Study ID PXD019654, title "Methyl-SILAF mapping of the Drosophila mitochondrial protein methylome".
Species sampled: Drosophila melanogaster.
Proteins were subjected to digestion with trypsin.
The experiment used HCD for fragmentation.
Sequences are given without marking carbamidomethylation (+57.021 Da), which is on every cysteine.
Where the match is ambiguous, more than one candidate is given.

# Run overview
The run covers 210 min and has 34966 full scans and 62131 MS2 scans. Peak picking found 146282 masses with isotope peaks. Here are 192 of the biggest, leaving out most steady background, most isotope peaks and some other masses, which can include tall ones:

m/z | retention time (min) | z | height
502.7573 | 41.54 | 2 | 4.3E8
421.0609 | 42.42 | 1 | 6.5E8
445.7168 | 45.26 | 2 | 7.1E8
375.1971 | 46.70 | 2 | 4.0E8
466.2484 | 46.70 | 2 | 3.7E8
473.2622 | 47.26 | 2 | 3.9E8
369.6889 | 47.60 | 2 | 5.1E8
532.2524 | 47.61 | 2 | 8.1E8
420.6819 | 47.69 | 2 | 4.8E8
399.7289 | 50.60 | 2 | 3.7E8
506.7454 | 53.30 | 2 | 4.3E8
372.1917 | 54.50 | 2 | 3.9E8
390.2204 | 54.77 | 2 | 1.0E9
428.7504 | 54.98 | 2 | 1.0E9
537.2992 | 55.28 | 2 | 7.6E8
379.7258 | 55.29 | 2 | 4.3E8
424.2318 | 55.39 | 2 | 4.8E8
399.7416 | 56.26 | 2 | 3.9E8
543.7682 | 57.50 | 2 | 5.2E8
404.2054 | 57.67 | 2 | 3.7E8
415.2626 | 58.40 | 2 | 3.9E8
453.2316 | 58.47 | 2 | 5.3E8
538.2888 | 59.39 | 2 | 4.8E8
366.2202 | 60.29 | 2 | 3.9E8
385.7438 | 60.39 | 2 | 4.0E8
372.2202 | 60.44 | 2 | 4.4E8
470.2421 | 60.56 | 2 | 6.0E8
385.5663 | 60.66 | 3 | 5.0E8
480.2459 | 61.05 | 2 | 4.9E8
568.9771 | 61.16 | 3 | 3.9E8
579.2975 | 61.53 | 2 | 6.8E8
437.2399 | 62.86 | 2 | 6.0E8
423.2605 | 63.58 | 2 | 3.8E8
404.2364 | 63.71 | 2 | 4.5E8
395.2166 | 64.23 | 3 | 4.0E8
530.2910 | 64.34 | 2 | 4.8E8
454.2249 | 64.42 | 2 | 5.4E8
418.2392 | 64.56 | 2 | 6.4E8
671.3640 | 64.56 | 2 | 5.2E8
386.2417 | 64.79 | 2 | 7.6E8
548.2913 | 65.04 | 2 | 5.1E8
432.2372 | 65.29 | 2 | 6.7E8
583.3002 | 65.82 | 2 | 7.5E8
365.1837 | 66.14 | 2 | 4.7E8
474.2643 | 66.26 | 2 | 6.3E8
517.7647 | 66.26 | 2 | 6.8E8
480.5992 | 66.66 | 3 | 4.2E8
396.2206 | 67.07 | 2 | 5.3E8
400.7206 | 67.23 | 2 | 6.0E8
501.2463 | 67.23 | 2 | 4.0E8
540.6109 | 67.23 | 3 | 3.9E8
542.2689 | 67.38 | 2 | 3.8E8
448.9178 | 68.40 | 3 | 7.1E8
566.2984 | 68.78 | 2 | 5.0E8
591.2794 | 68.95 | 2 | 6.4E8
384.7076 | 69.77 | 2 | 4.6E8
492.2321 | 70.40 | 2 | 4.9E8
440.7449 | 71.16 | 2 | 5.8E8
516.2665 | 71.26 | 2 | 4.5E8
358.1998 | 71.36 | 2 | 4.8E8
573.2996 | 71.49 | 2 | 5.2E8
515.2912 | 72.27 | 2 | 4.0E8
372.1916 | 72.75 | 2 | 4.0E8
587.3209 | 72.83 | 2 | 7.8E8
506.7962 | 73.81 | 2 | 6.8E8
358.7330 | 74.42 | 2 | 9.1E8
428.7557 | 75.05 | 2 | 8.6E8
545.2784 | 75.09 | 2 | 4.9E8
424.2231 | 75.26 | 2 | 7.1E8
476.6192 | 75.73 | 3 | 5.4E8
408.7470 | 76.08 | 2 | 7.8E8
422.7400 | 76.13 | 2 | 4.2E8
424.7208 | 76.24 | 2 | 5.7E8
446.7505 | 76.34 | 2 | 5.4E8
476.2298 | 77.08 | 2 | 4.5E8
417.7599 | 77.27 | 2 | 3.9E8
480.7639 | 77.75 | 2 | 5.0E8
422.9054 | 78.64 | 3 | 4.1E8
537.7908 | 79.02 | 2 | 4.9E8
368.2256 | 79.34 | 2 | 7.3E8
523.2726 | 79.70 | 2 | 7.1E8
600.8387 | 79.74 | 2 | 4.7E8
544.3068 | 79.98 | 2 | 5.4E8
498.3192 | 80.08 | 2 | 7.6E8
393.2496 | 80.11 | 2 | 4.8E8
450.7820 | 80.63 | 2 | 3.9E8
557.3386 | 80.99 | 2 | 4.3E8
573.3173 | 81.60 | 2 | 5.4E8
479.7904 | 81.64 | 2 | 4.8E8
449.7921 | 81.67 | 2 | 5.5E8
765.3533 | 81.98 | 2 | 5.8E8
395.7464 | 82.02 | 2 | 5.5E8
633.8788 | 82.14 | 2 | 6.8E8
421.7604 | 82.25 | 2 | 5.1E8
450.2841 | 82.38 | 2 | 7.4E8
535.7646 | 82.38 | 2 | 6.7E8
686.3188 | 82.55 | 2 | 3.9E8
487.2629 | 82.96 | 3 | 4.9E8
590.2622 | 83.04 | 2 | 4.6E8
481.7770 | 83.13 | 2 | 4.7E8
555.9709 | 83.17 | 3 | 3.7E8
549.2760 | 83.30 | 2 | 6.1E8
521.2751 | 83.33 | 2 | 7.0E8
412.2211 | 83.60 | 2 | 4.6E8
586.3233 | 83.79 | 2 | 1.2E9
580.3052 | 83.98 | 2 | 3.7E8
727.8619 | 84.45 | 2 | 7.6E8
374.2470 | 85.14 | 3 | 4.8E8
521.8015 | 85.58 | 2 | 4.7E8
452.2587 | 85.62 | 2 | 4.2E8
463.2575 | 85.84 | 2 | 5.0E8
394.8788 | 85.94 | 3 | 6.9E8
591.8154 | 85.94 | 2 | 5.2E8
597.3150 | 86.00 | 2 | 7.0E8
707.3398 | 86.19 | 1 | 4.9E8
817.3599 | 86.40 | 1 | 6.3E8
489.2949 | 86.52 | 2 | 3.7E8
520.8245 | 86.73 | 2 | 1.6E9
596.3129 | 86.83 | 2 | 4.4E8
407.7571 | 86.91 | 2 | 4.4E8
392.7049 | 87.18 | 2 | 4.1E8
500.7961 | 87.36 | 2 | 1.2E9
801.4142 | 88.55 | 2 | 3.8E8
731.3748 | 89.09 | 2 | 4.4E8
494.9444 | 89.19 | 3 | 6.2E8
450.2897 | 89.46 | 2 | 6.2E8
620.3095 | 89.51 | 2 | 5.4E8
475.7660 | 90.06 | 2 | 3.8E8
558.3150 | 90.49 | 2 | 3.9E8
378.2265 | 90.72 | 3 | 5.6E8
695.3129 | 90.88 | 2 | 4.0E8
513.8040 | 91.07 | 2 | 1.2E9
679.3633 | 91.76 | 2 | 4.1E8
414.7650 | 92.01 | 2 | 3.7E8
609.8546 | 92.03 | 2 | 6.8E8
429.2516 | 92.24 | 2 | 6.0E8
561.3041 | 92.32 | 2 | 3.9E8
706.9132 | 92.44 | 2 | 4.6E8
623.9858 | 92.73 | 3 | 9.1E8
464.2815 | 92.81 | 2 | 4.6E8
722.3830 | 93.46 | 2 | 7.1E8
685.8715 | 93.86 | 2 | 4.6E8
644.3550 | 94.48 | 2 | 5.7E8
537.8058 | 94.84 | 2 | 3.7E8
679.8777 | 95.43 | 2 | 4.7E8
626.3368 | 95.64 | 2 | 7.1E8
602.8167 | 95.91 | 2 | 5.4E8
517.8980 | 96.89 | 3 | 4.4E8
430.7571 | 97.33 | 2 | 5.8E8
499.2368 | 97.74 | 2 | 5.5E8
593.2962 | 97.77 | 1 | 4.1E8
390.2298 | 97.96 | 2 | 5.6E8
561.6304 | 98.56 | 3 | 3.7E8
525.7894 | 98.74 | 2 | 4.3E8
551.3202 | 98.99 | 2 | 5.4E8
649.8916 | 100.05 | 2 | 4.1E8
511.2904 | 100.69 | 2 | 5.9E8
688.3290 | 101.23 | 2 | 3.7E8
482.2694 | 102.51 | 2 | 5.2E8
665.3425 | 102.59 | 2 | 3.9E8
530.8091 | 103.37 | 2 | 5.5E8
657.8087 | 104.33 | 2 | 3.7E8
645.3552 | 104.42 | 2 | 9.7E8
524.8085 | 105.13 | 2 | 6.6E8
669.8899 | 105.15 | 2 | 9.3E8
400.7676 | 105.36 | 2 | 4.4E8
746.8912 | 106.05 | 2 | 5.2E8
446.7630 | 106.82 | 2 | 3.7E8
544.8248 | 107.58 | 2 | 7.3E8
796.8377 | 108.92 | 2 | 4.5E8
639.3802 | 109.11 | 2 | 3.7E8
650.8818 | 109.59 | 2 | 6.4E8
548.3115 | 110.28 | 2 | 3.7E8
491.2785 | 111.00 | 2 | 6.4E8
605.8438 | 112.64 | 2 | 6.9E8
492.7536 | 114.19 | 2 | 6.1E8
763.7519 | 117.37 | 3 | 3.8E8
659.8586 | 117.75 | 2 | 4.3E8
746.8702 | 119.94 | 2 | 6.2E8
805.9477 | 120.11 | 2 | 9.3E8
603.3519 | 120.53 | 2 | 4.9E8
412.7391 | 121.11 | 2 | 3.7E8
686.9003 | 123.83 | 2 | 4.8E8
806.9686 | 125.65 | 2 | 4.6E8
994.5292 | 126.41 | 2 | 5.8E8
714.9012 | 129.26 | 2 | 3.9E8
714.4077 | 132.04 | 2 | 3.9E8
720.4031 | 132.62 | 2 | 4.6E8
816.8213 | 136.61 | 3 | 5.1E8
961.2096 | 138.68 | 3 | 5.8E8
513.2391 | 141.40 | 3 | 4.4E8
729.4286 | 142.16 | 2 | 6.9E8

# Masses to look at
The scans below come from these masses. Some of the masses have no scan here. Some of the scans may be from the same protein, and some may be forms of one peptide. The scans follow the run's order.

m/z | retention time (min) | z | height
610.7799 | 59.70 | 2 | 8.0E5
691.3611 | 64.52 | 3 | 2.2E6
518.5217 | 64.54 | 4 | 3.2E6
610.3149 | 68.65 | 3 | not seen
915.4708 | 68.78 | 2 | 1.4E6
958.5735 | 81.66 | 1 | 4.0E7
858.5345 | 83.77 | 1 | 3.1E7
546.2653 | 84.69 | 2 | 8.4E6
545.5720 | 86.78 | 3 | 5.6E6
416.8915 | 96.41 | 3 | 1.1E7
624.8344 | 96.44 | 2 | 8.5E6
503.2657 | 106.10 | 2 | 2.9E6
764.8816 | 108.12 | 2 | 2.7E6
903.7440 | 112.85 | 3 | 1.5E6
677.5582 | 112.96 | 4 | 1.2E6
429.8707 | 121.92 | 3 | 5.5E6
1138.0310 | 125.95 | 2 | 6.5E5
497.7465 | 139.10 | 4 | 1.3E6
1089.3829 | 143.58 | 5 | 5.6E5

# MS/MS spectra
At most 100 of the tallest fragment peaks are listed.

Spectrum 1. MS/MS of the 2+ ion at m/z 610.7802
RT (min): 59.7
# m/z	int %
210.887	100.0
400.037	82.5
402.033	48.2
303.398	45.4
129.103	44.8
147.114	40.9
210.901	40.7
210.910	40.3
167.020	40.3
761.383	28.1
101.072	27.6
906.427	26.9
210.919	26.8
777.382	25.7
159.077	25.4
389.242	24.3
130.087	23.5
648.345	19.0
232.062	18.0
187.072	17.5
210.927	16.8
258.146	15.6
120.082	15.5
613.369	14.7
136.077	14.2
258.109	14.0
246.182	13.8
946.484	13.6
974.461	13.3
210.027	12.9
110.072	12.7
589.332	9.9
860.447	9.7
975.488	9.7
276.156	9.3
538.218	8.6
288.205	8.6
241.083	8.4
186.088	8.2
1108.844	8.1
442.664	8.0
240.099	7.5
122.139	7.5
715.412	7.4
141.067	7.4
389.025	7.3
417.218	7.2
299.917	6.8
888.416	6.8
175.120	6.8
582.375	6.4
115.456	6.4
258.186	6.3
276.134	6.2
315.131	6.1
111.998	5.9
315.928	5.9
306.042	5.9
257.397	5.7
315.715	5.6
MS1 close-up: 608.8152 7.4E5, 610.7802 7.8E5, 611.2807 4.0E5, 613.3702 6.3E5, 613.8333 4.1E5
Best candidate: GEQEECVLEK
Conf.: 99%
From: GH07301p (CT9987, Q9W0J9)
Peak identities: [(101.07, "immonium Q"), (129.10, "y1-H2O"), (130.09, "y1-NH3"), (147.11, "y1"), (159.08, "a2"), (187.07, "b2"), (258.15, "y2-H2O"), (276.16, "y2"), (315.13, "b3"), (389.24, "y3"), (648.35, "y5"), (777.38, "y6"), (888.42, "y7-H2O"), (906.43, "y7")]

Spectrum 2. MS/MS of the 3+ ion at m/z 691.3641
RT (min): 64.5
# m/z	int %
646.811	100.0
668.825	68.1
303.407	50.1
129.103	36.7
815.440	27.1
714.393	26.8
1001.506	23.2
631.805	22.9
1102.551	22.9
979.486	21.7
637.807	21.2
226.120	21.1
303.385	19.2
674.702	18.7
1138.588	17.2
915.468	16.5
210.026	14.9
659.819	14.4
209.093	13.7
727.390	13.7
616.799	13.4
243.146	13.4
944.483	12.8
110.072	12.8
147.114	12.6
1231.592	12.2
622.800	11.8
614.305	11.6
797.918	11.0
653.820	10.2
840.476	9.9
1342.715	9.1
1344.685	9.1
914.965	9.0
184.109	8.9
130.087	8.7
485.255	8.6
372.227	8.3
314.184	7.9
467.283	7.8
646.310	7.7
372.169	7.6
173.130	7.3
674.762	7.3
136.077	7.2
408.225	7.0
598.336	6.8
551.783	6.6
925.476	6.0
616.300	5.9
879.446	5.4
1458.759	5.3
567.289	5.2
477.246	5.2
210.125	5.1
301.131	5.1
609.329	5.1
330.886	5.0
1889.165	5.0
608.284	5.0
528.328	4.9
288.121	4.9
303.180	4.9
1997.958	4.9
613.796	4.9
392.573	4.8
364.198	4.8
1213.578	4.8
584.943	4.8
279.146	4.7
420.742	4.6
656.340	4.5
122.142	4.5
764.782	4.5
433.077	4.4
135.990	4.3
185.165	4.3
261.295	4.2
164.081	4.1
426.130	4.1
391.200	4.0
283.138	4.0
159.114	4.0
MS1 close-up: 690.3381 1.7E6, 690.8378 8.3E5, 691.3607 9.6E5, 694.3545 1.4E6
Best candidate: NKAYHLLETGETGERPQK selected as M+1
Conf.: 99%
From: Large ribosomal subunit protein uL29m (mRpL47, Q8T3V6)
Peak identities: [(110.07, "immonium H"), (129.10, "y1-H2O"), (130.09, "y1-NH3"), (136.08, "immonium Y"), (147.11, "y1"), (226.12, "b2-NH3"), (243.15, "b2"), (288.12, "int. ETG"), (314.18, "b3"), (364.20, "b6 2+"), (372.17, "int. AYH"), (372.23, "y3"), (408.23, "y7 2+"), (420.74, "b7 2+"), (477.25, "b4"), (485.26, "int. AYHL"), (528.33, "y4"), (551.78, "y10 2+"), (614.31, "b5"), (616.30, "y11 2+"), (616.80, "y11 2+ M+1"), (714.39, "y6"), (727.39, "b6"), (797.92, "y14 2+"), (815.44, "y7"), (840.48, "b7"), (879.45, "y15 2+"), (914.97, "y16 2+"), (915.47, "y16 2+ M+1"), (944.48, "y8"), (1001.51, "y9"), (1102.55, "y10"), (1213.58, "y11-H2O"), (1231.59, "y11"), (1344.69, "y12")]

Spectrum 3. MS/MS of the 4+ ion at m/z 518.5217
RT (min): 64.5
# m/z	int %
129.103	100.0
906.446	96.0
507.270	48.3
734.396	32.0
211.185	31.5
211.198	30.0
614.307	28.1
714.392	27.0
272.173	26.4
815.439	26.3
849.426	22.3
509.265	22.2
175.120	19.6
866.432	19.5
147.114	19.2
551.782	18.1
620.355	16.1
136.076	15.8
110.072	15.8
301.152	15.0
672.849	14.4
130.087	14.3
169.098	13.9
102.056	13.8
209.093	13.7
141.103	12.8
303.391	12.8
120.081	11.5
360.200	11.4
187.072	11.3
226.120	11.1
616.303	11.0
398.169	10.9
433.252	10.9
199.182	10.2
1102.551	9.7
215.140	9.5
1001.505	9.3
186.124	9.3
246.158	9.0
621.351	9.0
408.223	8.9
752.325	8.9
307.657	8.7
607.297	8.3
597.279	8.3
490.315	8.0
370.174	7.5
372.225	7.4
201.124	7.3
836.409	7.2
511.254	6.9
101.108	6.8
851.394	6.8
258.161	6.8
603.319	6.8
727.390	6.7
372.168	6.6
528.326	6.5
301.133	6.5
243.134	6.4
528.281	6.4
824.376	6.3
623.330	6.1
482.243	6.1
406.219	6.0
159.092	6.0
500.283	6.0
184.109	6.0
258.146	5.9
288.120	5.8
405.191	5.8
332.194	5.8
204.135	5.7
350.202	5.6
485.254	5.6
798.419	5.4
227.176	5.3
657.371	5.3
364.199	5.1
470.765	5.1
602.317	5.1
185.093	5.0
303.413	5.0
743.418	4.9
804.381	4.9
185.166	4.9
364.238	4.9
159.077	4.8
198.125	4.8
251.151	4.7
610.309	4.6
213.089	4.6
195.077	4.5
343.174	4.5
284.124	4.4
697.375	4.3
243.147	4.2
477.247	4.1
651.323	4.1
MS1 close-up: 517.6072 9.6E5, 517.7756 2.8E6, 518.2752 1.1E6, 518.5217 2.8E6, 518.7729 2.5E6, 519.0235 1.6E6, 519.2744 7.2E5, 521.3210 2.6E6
Best candidate: NKAYHLLETGETGERPQK
Conf.: 99%
From: Large ribosomal subunit protein uL29m (mRpL47, Q8T3V6)
Peak identities: [(101.11, "immonium K"), (102.06, "immonium E"), (110.07, "immonium H"), (129.10, "y1-H2O"), (130.09, "y1-NH3"), (136.08, "immonium Y"), (147.11, "y1"), (226.12, "b2-NH3"), (243.13, "b6 3+"), (243.15, "b2"), (258.15, "y2-NH3"), (288.12, "int. ETG"), (307.66, "b5 2+"), (343.17, "int. GER"), (364.20, "b6 2+"), (364.24, "int. HLL"), (372.17, "int. AYH"), (372.23, "y3"), (408.22, "y7 2+"), (477.25, "b4"), (485.25, "int. AYHL"), (528.33, "y4"), (551.78, "y10 2+"), (597.28, "b5-NH3"), (607.30, "y11-H2O 2+"), (610.31, "y16 3+"), (614.31, "b5"), (616.30, "y11 2+"), (657.37, "y5"), (672.85, "y12 2+"), (714.39, "y6"), (727.39, "b6"), (798.42, "y7-NH3"), (815.44, "y7"), (906.45, "y16-NH3 2+"), (1001.51, "y9"), (1102.55, "y10")]
Probably co-isolated: KGDNIFNAR (2+, m/z 517.78): y1 175.12, b2 186.12, y2 246.16, b3 301.15, y3 360.20, y4 507.27, b5 528.28, y5 620.36, y6 734.40, y7 849.43

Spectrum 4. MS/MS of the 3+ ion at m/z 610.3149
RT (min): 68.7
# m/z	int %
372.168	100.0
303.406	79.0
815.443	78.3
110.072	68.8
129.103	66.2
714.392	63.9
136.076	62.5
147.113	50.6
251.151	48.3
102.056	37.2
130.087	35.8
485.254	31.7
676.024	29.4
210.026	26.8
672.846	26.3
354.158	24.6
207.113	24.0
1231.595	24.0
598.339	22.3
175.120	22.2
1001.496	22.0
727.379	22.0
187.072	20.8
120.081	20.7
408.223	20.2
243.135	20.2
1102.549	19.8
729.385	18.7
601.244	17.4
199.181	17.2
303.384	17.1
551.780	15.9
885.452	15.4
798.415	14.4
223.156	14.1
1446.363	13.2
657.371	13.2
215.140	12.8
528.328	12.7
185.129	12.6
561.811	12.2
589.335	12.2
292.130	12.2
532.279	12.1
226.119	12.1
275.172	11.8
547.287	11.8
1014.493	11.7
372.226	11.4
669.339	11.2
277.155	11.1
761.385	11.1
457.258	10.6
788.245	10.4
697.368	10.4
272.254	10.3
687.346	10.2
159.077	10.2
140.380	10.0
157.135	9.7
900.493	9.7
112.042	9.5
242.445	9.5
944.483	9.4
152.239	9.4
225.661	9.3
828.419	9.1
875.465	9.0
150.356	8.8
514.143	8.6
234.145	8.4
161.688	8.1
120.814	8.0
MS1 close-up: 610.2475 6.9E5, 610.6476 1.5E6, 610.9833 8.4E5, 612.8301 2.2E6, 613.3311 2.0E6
Compared with scan 3, the neutral mass is about 242.13 Da lighter. Recurring here: that scan's y5, y6, y7, y7 2+, y9, y10, y10 2+ and y12 2+. Moved by the same mass: scan 3's b5 to 372.17 (b3 here), b6 to 485.25 (b4 here).
Best candidate: AYHLLETGETGERPQK
Conf.: 99%
From: Large ribosomal subunit protein uL29m (mRpL47, Q8T3V6)
Peak identities: [(102.06, "immonium E"), (110.07, "immonium H"), (129.10, "y1-H2O"), (130.09, "y1-NH3"), (136.08, "immonium Y"), (147.11, "y1"), (159.08, "int. TG"), (187.07, "int. GE"), (207.11, "a2"), (215.14, "int. LE-CO"), (223.16, "int. HL-CO"), (226.12, "int. PQ"), (243.14, "int. LE"), (251.15, "int. HL"), (275.17, "y2"), (354.16, "b3-H2O"), (372.17, "b3"), (372.23, "y3"), (408.22, "y7 2+"), (457.26, "a4"), (485.25, "b4"), (528.33, "y4"), (532.28, "y14 3+"), (551.78, "y10 2+"), (598.34, "b5"), (657.37, "y5"), (672.85, "y12 2+"), (697.37, "y6-NH3"), (714.39, "y6"), (727.38, "b6"), (729.39, "y13 2+"), (798.42, "y7-NH3"), (815.44, "y7"), (828.42, "b7"), (885.45, "b8"), (944.48, "y8"), (1001.50, "y9"), (1014.49, "b9"), (1102.55, "y10"), (1231.60, "y11")]

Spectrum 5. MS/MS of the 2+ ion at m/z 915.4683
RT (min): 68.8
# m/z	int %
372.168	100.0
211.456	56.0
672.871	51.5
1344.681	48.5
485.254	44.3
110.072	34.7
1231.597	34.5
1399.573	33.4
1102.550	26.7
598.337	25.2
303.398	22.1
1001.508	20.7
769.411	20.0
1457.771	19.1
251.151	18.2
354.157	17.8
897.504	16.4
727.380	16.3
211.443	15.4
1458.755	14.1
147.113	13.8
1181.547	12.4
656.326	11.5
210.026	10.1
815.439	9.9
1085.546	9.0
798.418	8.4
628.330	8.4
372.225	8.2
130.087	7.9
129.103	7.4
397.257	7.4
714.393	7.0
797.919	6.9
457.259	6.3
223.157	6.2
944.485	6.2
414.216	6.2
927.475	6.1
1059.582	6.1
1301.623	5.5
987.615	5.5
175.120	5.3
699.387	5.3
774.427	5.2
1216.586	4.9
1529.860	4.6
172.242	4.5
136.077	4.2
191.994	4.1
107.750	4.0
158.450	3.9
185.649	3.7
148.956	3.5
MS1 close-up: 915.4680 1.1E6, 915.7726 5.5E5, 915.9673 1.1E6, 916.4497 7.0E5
Best candidate: AYHLLETGETGERPQK selected as M+1
Conf.: 99%
From: Large ribosomal subunit protein uL29m (mRpL47, Q8T3V6)
Peak identities: [(110.07, "immonium H"), (129.10, "y1-H2O"), (130.09, "y1-NH3"), (136.08, "immonium Y"), (147.11, "y1"), (223.16, "int. HL-CO"), (251.15, "int. HL"), (354.16, "b3-H2O"), (372.17, "b3"), (372.23, "y3"), (414.22, "int. YHL"), (457.26, "a4"), (485.25, "b4"), (598.34, "b5"), (699.39, "a6"), (714.39, "y6"), (727.38, "b6"), (797.92, "y14 2+"), (798.42, "y7-NH3"), (815.44, "y7"), (944.49, "y8"), (1001.51, "y9"), (1102.55, "y10"), (1231.60, "y11"), (1344.68, "y12"), (1457.77, "y13")]

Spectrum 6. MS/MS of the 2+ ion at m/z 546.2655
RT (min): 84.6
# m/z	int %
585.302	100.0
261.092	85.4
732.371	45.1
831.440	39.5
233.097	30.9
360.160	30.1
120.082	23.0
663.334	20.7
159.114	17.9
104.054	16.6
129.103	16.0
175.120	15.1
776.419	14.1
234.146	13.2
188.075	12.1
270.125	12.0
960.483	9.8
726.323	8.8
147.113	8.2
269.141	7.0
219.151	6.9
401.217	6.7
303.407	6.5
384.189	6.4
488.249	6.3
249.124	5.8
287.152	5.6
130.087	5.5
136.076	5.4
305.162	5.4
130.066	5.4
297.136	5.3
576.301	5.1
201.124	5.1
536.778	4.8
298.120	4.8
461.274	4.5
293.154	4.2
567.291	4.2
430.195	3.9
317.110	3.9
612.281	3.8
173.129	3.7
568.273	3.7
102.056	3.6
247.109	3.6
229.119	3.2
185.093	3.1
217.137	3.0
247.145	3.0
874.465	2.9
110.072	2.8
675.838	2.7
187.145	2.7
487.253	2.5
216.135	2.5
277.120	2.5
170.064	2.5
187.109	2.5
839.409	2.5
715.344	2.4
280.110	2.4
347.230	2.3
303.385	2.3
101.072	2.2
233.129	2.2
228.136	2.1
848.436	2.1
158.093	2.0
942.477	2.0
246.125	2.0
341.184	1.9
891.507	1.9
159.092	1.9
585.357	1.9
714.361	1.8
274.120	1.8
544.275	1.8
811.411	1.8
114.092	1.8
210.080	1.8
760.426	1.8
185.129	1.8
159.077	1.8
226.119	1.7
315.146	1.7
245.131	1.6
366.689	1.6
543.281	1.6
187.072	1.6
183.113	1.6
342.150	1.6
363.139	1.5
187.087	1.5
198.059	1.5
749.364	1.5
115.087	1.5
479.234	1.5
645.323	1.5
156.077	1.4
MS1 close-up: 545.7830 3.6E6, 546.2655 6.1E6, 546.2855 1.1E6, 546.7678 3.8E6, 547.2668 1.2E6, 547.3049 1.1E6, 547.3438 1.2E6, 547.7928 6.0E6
Best candidate: MEVFPSPER
Conf.: 99%
From: Large ribosomal subunit protein uL29m (mRpL47, Q8T3V6)
Peak identities: [(102.06, "immonium E"), (104.05, "immonium M"), (120.08, "immonium F"), (158.09, "y1-NH3"), (175.12, "y1"), (185.09, "int. PS"), (201.12, "int. EV-CO"), (217.14, "int. FP-CO"), (219.15, "int. VF-CO"), (229.12, "int. EV"), (233.10, "a2"), (245.13, "int. FP"), (247.15, "int. VF"), (261.09, "b2"), (293.15, "y5 2+"), (342.15, "b3-H2O"), (360.16, "b3"), (366.69, "y6 2+"), (384.19, "y3-NH3"), (401.22, "y3"), (488.25, "y4"), (567.29, "y5-H2O"), (568.27, "y5-NH3"), (585.30, "y5"), (714.36, "y6-H2O"), (715.34, "y6-NH3"), (732.37, "y6"), (831.44, "y7"), (942.48, "y8-H2O"), (960.48, "y8")]
Probably co-isolated: QWLSDNISK (2+, m/z 545.78): y1 147.11, y2 234.15, b2 315.15, y3 347.23, y4 461.27, y5 576.30, y6 663.33, y7 776.42

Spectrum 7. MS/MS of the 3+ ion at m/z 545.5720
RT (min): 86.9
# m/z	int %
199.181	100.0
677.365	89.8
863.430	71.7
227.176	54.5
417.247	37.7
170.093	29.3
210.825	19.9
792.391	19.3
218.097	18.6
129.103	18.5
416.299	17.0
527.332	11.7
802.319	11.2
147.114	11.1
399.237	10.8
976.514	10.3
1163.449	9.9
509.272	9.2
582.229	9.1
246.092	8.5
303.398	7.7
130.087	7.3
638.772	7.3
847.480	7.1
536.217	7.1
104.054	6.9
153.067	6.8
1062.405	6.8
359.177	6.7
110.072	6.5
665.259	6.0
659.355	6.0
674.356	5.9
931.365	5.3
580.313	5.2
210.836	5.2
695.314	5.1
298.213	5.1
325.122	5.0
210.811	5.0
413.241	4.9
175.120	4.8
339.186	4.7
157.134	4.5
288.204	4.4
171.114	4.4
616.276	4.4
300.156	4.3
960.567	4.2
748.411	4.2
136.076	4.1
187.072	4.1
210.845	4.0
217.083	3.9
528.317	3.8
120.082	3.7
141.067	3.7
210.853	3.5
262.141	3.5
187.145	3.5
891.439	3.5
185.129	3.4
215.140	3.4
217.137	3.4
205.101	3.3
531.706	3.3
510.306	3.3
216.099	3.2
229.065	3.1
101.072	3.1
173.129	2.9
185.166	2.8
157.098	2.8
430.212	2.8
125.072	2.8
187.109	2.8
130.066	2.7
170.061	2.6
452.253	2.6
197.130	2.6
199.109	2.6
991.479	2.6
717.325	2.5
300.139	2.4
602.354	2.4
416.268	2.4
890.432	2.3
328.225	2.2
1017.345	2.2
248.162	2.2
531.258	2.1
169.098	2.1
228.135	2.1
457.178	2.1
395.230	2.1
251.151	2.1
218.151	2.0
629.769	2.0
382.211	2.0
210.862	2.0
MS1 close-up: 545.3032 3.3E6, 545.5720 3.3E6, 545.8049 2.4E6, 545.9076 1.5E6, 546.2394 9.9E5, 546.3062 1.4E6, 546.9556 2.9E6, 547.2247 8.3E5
Best candidate: NMLLTMEHECNDK
Conf.: 99%
From: Large ribosomal subunit protein uL29m (mRpL47, Q8T3V6)
Peak identities: [(104.05, "immonium M"), (110.07, "immonium H"), (129.10, "y1-H2O"), (130.09, "y1-NH3"), (147.11, "y1"), (218.10, "a2"), (229.07, "b2-NH3"), (246.09, "b2"), (262.14, "y2"), (359.18, "b3"), (457.18, "y7-H2O 2+"), (531.71, "y8 2+"), (536.22, "y4"), (582.23, "y9 2+"), (629.77, "y10-H2O 2+"), (638.77, "y10 2+"), (665.26, "y5"), (695.31, "y11 2+"), (802.32, "y6"), (931.37, "y7"), (1062.41, "y8"), (1163.45, "y9")]
Probably co-isolated: LLADPAGGFTK (2+, m/z 545.30): b2 227.18, y2 248.16, b3 298.21, y3 395.23, b4 413.24, y4 452.25, y5 509.27, y6 580.31, y7 677.37, y8 792.39, y9 863.43, y10 976.51

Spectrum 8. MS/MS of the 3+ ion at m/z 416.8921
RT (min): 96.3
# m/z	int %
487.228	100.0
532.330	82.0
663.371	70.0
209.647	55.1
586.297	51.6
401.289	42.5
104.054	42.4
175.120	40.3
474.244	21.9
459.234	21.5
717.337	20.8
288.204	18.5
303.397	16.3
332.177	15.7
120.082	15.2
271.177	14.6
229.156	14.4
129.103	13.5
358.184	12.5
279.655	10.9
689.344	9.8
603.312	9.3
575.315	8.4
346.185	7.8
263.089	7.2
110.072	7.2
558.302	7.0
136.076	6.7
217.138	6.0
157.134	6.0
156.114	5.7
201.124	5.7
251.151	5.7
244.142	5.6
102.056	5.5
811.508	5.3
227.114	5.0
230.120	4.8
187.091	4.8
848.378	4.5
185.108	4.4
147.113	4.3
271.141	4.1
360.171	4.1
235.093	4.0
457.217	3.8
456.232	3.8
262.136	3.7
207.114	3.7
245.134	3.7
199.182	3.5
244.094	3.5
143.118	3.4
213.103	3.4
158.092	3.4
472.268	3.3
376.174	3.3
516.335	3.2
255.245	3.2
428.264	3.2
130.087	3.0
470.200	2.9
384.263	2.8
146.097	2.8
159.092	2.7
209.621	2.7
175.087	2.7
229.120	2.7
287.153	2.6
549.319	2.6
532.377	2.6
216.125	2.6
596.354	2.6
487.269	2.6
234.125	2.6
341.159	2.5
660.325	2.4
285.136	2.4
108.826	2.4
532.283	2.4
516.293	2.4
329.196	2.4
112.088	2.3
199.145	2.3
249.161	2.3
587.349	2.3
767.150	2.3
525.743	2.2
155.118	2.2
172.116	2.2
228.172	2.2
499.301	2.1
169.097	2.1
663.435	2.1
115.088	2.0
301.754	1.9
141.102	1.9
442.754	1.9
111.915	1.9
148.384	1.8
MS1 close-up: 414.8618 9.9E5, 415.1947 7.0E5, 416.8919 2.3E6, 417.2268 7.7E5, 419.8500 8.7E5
Best candidate: SRNEVMMILR
Conf.: 99%
From: Large ribosomal subunit protein uL29m (mRpL47, Q8T3V6)
Peak identities: [(102.06, "immonium E"), (104.05, "immonium M"), (112.09, "immonium R-NH3"), (158.09, "y1-NH3"), (175.12, "y1"), (201.12, "int. EV-CO"), (217.14, "int. MI-CO"), (227.11, "b2-NH3"), (229.12, "int. EV"), (235.09, "int. MM-CO"), (244.09, "int. NE"), (244.14, "b2"), (245.13, "int. MI"), (263.09, "int. MM"), (271.18, "y2-NH3"), (285.14, "b5-NH3 2+"), (288.20, "y2"), (341.16, "b3-NH3"), (358.18, "b3"), (376.17, "int. MMI"), (384.26, "y3-NH3"), (401.29, "y3"), (459.23, "a4"), (470.20, "b4-NH3"), (487.23, "b4"), (532.33, "y4"), (558.30, "a5"), (586.30, "b5"), (663.37, "y5"), (689.34, "a6"), (717.34, "b6"), (848.38, "b7")]

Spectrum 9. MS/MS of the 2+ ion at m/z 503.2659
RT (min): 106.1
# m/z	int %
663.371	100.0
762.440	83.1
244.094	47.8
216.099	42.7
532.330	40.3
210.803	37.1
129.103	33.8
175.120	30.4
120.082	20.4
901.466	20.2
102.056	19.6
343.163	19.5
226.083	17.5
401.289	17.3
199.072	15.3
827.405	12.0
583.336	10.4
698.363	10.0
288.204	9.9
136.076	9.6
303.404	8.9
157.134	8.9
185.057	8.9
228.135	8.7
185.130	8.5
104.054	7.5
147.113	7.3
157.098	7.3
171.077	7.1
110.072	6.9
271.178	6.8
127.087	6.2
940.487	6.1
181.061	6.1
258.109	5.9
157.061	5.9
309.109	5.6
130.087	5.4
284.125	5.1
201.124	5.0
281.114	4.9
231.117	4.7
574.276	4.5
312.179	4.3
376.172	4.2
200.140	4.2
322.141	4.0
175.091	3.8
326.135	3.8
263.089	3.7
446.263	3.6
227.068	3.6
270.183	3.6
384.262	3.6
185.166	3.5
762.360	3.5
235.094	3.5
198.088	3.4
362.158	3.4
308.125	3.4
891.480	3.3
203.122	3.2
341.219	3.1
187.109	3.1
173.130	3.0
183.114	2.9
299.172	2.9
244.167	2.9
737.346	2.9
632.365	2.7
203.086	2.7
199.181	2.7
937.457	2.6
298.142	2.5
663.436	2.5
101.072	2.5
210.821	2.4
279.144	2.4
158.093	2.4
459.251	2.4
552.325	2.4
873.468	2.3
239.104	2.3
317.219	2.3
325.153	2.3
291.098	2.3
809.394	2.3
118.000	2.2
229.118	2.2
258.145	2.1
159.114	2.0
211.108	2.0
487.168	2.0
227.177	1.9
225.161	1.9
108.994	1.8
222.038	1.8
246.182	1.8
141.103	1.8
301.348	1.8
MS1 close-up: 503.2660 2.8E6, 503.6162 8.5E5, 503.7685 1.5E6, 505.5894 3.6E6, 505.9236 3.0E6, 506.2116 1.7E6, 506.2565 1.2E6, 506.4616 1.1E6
Compared with scan 8, this peptide measures about 243.14 Da lighter. The peaks in common include that scan's y1, y2, y3, y4 and y5. Shifted by that mass: that scan's b4 to 244.09 (b2 here), b5 to 343.16 (b3 here).
Best candidate: NEVMMILR
Conf.: 99%
From: Large ribosomal subunit protein uL29m (mRpL47, Q8T3V6)
Peak identities: [(102.06, "immonium E"), (104.05, "immonium M"), (158.09, "y1-NH3"), (175.12, "y1"), (199.18, "int. IL-CO"), (201.12, "int. EV-CO"), (203.12, "int. VM-CO"), (211.11, "int. EV-H2O"), (216.10, "a2"), (226.08, "b2-H2O"), (227.07, "b2-NH3"), (227.18, "int. IL"), (229.12, "int. EV"), (231.12, "int. VM"), (235.09, "int. MM-CO"), (244.09, "b2"), (263.09, "int. MM"), (271.18, "y2-NH3"), (288.20, "y2"), (325.15, "b3-H2O"), (326.14, "b3-NH3"), (343.16, "b3"), (362.16, "int. VMM"), (376.17, "int. MMI"), (384.26, "y3-NH3"), (401.29, "y3"), (532.33, "y4"), (663.37, "y5"), (762.44, "y6"), (873.47, "y7-H2O"), (891.48, "y7")]
Probably co-isolated: GVLALNLEDGTLHR (3+, m/z 503.28): b2 157.10, b3 270.18, y2 312.18, b4 341.22, y5 583.34, y6 698.36, y7 827.41, y8 940.49

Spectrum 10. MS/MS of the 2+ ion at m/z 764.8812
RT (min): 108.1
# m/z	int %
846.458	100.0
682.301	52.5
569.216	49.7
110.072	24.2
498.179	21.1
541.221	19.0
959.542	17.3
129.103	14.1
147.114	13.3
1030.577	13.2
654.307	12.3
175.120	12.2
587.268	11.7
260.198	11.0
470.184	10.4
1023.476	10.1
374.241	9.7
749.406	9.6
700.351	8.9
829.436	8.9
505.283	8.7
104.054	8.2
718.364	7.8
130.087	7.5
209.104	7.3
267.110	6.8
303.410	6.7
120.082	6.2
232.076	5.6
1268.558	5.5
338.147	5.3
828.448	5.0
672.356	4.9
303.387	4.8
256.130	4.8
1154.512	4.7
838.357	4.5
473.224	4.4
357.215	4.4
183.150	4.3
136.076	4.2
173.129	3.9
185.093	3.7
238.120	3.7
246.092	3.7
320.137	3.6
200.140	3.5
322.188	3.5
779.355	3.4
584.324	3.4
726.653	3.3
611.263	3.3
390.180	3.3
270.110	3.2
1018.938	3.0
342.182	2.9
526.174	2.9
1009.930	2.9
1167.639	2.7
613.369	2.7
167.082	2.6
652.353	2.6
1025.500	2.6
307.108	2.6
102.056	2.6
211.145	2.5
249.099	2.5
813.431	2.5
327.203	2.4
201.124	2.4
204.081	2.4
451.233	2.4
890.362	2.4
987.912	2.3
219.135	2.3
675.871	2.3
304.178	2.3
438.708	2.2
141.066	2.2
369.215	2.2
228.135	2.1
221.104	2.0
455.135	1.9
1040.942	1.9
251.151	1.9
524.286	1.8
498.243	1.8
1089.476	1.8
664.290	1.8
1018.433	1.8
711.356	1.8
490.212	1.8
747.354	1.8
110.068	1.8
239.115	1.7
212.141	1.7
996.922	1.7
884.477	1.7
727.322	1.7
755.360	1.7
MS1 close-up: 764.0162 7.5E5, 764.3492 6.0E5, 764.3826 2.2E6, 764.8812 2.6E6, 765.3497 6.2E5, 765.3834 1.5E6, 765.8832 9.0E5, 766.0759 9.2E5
Best candidate: ACEHALPPFMNLK selected as M+1
Conf.: 99%
From: Large ribosomal subunit protein uL29m (mRpL47, Q8T3V6)
Peak identities: [(102.06, "immonium E"), (104.05, "immonium M"), (110.07, "immonium H"), (120.08, "immonium F"), (129.10, "y1-H2O"), (130.09, "y1-NH3"), (147.11, "y1"), (183.15, "int. LP-CO"), (200.14, "int. NL-CO"), (204.08, "a2"), (209.10, "int. HA"), (211.15, "int. LP"), (228.14, "int. NL"), (232.08, "b2"), (239.12, "int. EH-CO"), (246.09, "int. MN"), (249.10, "int. EH-H2O"), (260.20, "y2"), (267.11, "int. EH"), (320.14, "int. EHA-H2O"), (322.19, "int. HAL"), (338.15, "int. EHA"), (342.18, "int. PPF"), (357.22, "y3-NH3"), (374.24, "y3"), (390.18, "b7 2+"), (438.71, "b8 2+"), (451.23, "int. EHAL"), (470.18, "a4"), (473.22, "int. PPFM"), (490.21, "int. PFMN"), (498.18, "b4"), (505.28, "y4"), (541.22, "a5"), (569.22, "b5"), (584.32, "y10 2+"), (587.27, "int. PPFMN"), (652.35, "y5"), (654.31, "a6"), (664.29, "b6-H2O"), (682.30, "b6"), (700.35, "int. PPFMNL"), (749.41, "y6"), (779.36, "b7"), (829.44, "y7-NH3"), (846.46, "y7"), (959.54, "y8"), (1023.48, "b9"), (1030.58, "y9"), (1154.51, "b10"), (1167.64, "y10"), (1268.56, "b11")]

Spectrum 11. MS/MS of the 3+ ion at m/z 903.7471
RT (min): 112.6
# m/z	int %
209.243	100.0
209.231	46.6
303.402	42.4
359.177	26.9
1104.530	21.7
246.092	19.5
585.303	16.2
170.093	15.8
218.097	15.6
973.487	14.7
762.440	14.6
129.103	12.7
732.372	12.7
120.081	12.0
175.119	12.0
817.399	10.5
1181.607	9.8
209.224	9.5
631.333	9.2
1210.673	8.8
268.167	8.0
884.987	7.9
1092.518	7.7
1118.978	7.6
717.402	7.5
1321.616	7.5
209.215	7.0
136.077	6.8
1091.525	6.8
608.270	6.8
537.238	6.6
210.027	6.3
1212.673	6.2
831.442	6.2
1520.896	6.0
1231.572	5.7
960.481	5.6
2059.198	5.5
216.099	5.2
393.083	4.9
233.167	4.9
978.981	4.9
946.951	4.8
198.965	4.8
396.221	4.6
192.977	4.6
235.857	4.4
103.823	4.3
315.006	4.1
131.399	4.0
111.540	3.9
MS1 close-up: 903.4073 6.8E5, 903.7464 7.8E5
Best candidate: NMLLTMEHECNDKMEVFPSPER selected as M+2
Conf.: 85%
From: Large ribosomal subunit protein uL29m (mRpL47, Q8T3V6)
Peak identities: [(120.08, "immonium F"), (175.12, "y1"), (218.10, "a2"), (246.09, "b2"), (359.18, "b3"), (585.30, "y5"), (732.37, "y6"), (831.44, "y7"), (960.48, "y8"), (1091.53, "y9"), (1231.57, "y20 2+")]

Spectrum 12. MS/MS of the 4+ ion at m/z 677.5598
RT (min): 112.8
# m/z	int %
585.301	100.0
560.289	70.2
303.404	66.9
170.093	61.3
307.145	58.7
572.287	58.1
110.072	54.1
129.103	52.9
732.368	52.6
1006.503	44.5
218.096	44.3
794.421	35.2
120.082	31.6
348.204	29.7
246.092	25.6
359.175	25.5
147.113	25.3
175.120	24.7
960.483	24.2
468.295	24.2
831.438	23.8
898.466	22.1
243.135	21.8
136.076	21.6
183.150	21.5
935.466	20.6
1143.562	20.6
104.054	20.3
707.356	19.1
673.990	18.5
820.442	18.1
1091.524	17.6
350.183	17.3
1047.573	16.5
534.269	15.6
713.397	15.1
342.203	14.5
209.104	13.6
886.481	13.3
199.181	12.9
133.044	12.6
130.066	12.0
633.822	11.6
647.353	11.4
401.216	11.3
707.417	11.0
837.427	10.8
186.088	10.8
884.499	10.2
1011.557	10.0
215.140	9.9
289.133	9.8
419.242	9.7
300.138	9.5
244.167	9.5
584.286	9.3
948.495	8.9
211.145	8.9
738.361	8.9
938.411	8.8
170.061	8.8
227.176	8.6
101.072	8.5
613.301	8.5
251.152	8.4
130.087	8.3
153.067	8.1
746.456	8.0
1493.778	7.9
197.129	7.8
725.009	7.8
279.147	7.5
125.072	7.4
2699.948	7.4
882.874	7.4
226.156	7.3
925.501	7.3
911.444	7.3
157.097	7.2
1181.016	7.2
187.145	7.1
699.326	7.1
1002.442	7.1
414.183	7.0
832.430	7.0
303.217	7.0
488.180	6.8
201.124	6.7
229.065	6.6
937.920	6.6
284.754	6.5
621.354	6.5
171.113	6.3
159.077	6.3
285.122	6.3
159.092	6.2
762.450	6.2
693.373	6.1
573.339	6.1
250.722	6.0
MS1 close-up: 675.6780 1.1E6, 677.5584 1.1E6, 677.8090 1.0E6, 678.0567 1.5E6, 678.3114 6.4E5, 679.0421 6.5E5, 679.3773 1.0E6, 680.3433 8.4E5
Compared with scan 6, this peptide measures about 1615.69 Da heavier. The peaks in common include that scan's y1, y3, y5, y6, y7 and y8.
Best candidate: NMLLTMEHECNDKMEVFPSPER
Conf.: 99%
From: Large ribosomal subunit protein uL29m (mRpL47, Q8T3V6)
Peak identities: [(104.05, "immonium M"), (110.07, "immonium H"), (120.08, "immonium F"), (133.04, "immonium C(cam)"), (175.12, "y1"), (218.10, "a2"), (229.07, "b2-NH3"), (246.09, "b2"), (359.18, "b3"), (401.22, "y3"), (585.30, "y5"), (732.37, "y6"), (831.44, "y7"), (937.92, "y15 2+"), (960.48, "y8"), (1002.44, "y16 2+"), (1091.52, "y9")]

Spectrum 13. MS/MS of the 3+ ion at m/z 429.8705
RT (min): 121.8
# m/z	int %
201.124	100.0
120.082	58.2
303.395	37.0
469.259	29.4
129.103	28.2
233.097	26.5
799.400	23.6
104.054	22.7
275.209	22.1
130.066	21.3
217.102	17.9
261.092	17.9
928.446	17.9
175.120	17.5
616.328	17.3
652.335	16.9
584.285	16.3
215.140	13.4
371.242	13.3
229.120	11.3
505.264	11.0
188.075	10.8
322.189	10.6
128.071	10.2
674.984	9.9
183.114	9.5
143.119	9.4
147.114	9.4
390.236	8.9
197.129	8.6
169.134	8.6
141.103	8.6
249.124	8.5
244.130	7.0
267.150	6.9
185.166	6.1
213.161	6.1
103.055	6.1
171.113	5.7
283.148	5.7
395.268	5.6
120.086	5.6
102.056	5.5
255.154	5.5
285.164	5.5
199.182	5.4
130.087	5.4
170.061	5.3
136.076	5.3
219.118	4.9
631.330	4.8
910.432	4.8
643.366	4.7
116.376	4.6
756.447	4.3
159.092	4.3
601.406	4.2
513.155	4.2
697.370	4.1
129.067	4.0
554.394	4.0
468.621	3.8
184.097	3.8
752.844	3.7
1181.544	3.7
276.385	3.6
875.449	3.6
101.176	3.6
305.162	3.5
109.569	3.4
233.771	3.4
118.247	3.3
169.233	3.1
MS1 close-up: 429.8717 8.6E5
Best candidate: DLMEFFDDKK
Conf.: 99%
From: Large ribosomal subunit protein uL29m (mRpL47, Q8T3V6)
Peak identities: [(102.06, "immonium E"), (104.05, "immonium M"), (120.08, "immonium F"), (129.10, "y1-H2O"), (130.09, "y1-NH3"), (147.11, "y1"), (201.12, "a2"), (229.12, "b2"), (244.13, "y4-H2O 2+"), (275.21, "y2"), (390.24, "y3"), (505.26, "y4"), (652.34, "y5"), (799.40, "y6"), (910.43, "y7-H2O"), (928.45, "y7")]

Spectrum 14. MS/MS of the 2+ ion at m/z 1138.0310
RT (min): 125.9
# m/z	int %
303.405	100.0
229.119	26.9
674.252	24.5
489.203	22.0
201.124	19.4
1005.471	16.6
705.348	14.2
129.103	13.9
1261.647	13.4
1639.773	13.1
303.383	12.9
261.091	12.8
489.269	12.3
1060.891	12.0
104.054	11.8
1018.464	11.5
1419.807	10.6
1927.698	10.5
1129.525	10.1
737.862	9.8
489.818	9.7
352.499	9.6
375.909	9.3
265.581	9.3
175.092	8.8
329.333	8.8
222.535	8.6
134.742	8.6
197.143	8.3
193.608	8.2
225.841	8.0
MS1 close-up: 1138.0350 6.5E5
Best candidate: DLMEFFDDKKNWSENEVK selected as M+1
Conf.: 90%
From: Large ribosomal subunit protein uL29m (mRpL47, Q8T3V6)
Peak identities: [(104.05, "immonium M"), (129.10, "y1-H2O"), (201.12, "a2"), (229.12, "b2"), (489.20, "b4"), (489.27, "y4"), (705.35, "y6"), (1005.47, "y8"), (1261.65, "y10")]

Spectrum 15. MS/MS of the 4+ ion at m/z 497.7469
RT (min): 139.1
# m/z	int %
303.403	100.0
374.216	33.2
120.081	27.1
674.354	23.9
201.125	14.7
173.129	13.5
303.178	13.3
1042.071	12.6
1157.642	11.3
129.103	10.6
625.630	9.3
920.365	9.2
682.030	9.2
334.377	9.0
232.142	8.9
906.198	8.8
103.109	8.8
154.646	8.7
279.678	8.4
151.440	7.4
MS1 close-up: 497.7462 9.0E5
Best candidate: no peptide assigned

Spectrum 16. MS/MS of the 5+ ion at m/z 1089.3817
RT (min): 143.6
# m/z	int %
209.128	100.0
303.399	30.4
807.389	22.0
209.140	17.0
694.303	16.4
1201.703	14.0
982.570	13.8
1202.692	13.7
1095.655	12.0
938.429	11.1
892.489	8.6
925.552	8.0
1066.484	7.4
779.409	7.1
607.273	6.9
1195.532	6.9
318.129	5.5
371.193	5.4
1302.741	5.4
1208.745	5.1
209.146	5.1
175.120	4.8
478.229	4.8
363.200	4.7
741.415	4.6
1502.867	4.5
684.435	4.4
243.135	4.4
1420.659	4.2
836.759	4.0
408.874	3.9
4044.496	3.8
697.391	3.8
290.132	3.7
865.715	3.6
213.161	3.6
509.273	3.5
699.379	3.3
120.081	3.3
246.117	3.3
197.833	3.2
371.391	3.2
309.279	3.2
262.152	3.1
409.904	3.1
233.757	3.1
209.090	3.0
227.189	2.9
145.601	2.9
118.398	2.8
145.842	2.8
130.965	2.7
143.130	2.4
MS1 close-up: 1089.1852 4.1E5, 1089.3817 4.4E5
Best candidate: no peptide assigned

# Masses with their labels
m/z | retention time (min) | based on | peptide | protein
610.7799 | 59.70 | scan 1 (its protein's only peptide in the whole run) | GEQEECVLEK | GH07301p (Q9W0J9) (rests on one peptide)
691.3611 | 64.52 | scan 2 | NKAYHLLETGETGERPQK selected as M+1 | mRpL47
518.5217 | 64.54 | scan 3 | NKAYHLLETGETGERPQK | mRpL47
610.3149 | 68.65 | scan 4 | AYHLLETGETGERPQK | mRpL47
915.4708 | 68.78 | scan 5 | AYHLLETGETGERPQK selected as M+1 | mRpL47
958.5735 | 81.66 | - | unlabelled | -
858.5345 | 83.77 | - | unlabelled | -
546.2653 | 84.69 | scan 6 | MEVFPSPER | mRpL47
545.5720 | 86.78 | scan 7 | NMLLTMEHECNDK | mRpL47
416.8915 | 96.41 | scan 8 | SRNEVMMILR | mRpL47
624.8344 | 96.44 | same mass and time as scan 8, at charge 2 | SRNEVMMILR | mRpL47
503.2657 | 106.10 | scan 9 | NEVMMILR | mRpL47
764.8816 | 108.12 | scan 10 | ACEHALPPFMNLK selected as M+1 | mRpL47
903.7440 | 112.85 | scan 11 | NMLLTMEHECNDKMEVFPSPER selected as M+2 | mRpL47
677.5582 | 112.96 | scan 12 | NMLLTMEHECNDKMEVFPSPER | mRpL47
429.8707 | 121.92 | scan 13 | DLMEFFDDKK | mRpL47
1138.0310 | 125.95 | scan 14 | DLMEFFDDKKNWSENEVK selected as M+1 | mRpL47
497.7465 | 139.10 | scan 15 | unlabelled | -
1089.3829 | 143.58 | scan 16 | unlabelled | -

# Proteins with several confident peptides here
- Scans 2, 3, 4, 5, 6, 7, 8, 9, 10, 11, 12, 13 and 14: 10 peptides of Large ribosomal subunit protein uL29m (mRpL47, Q8T3V6). These scans cover residues 58-75, 105-126, 145-162, 176-188 and 224-233 of its 271 residues.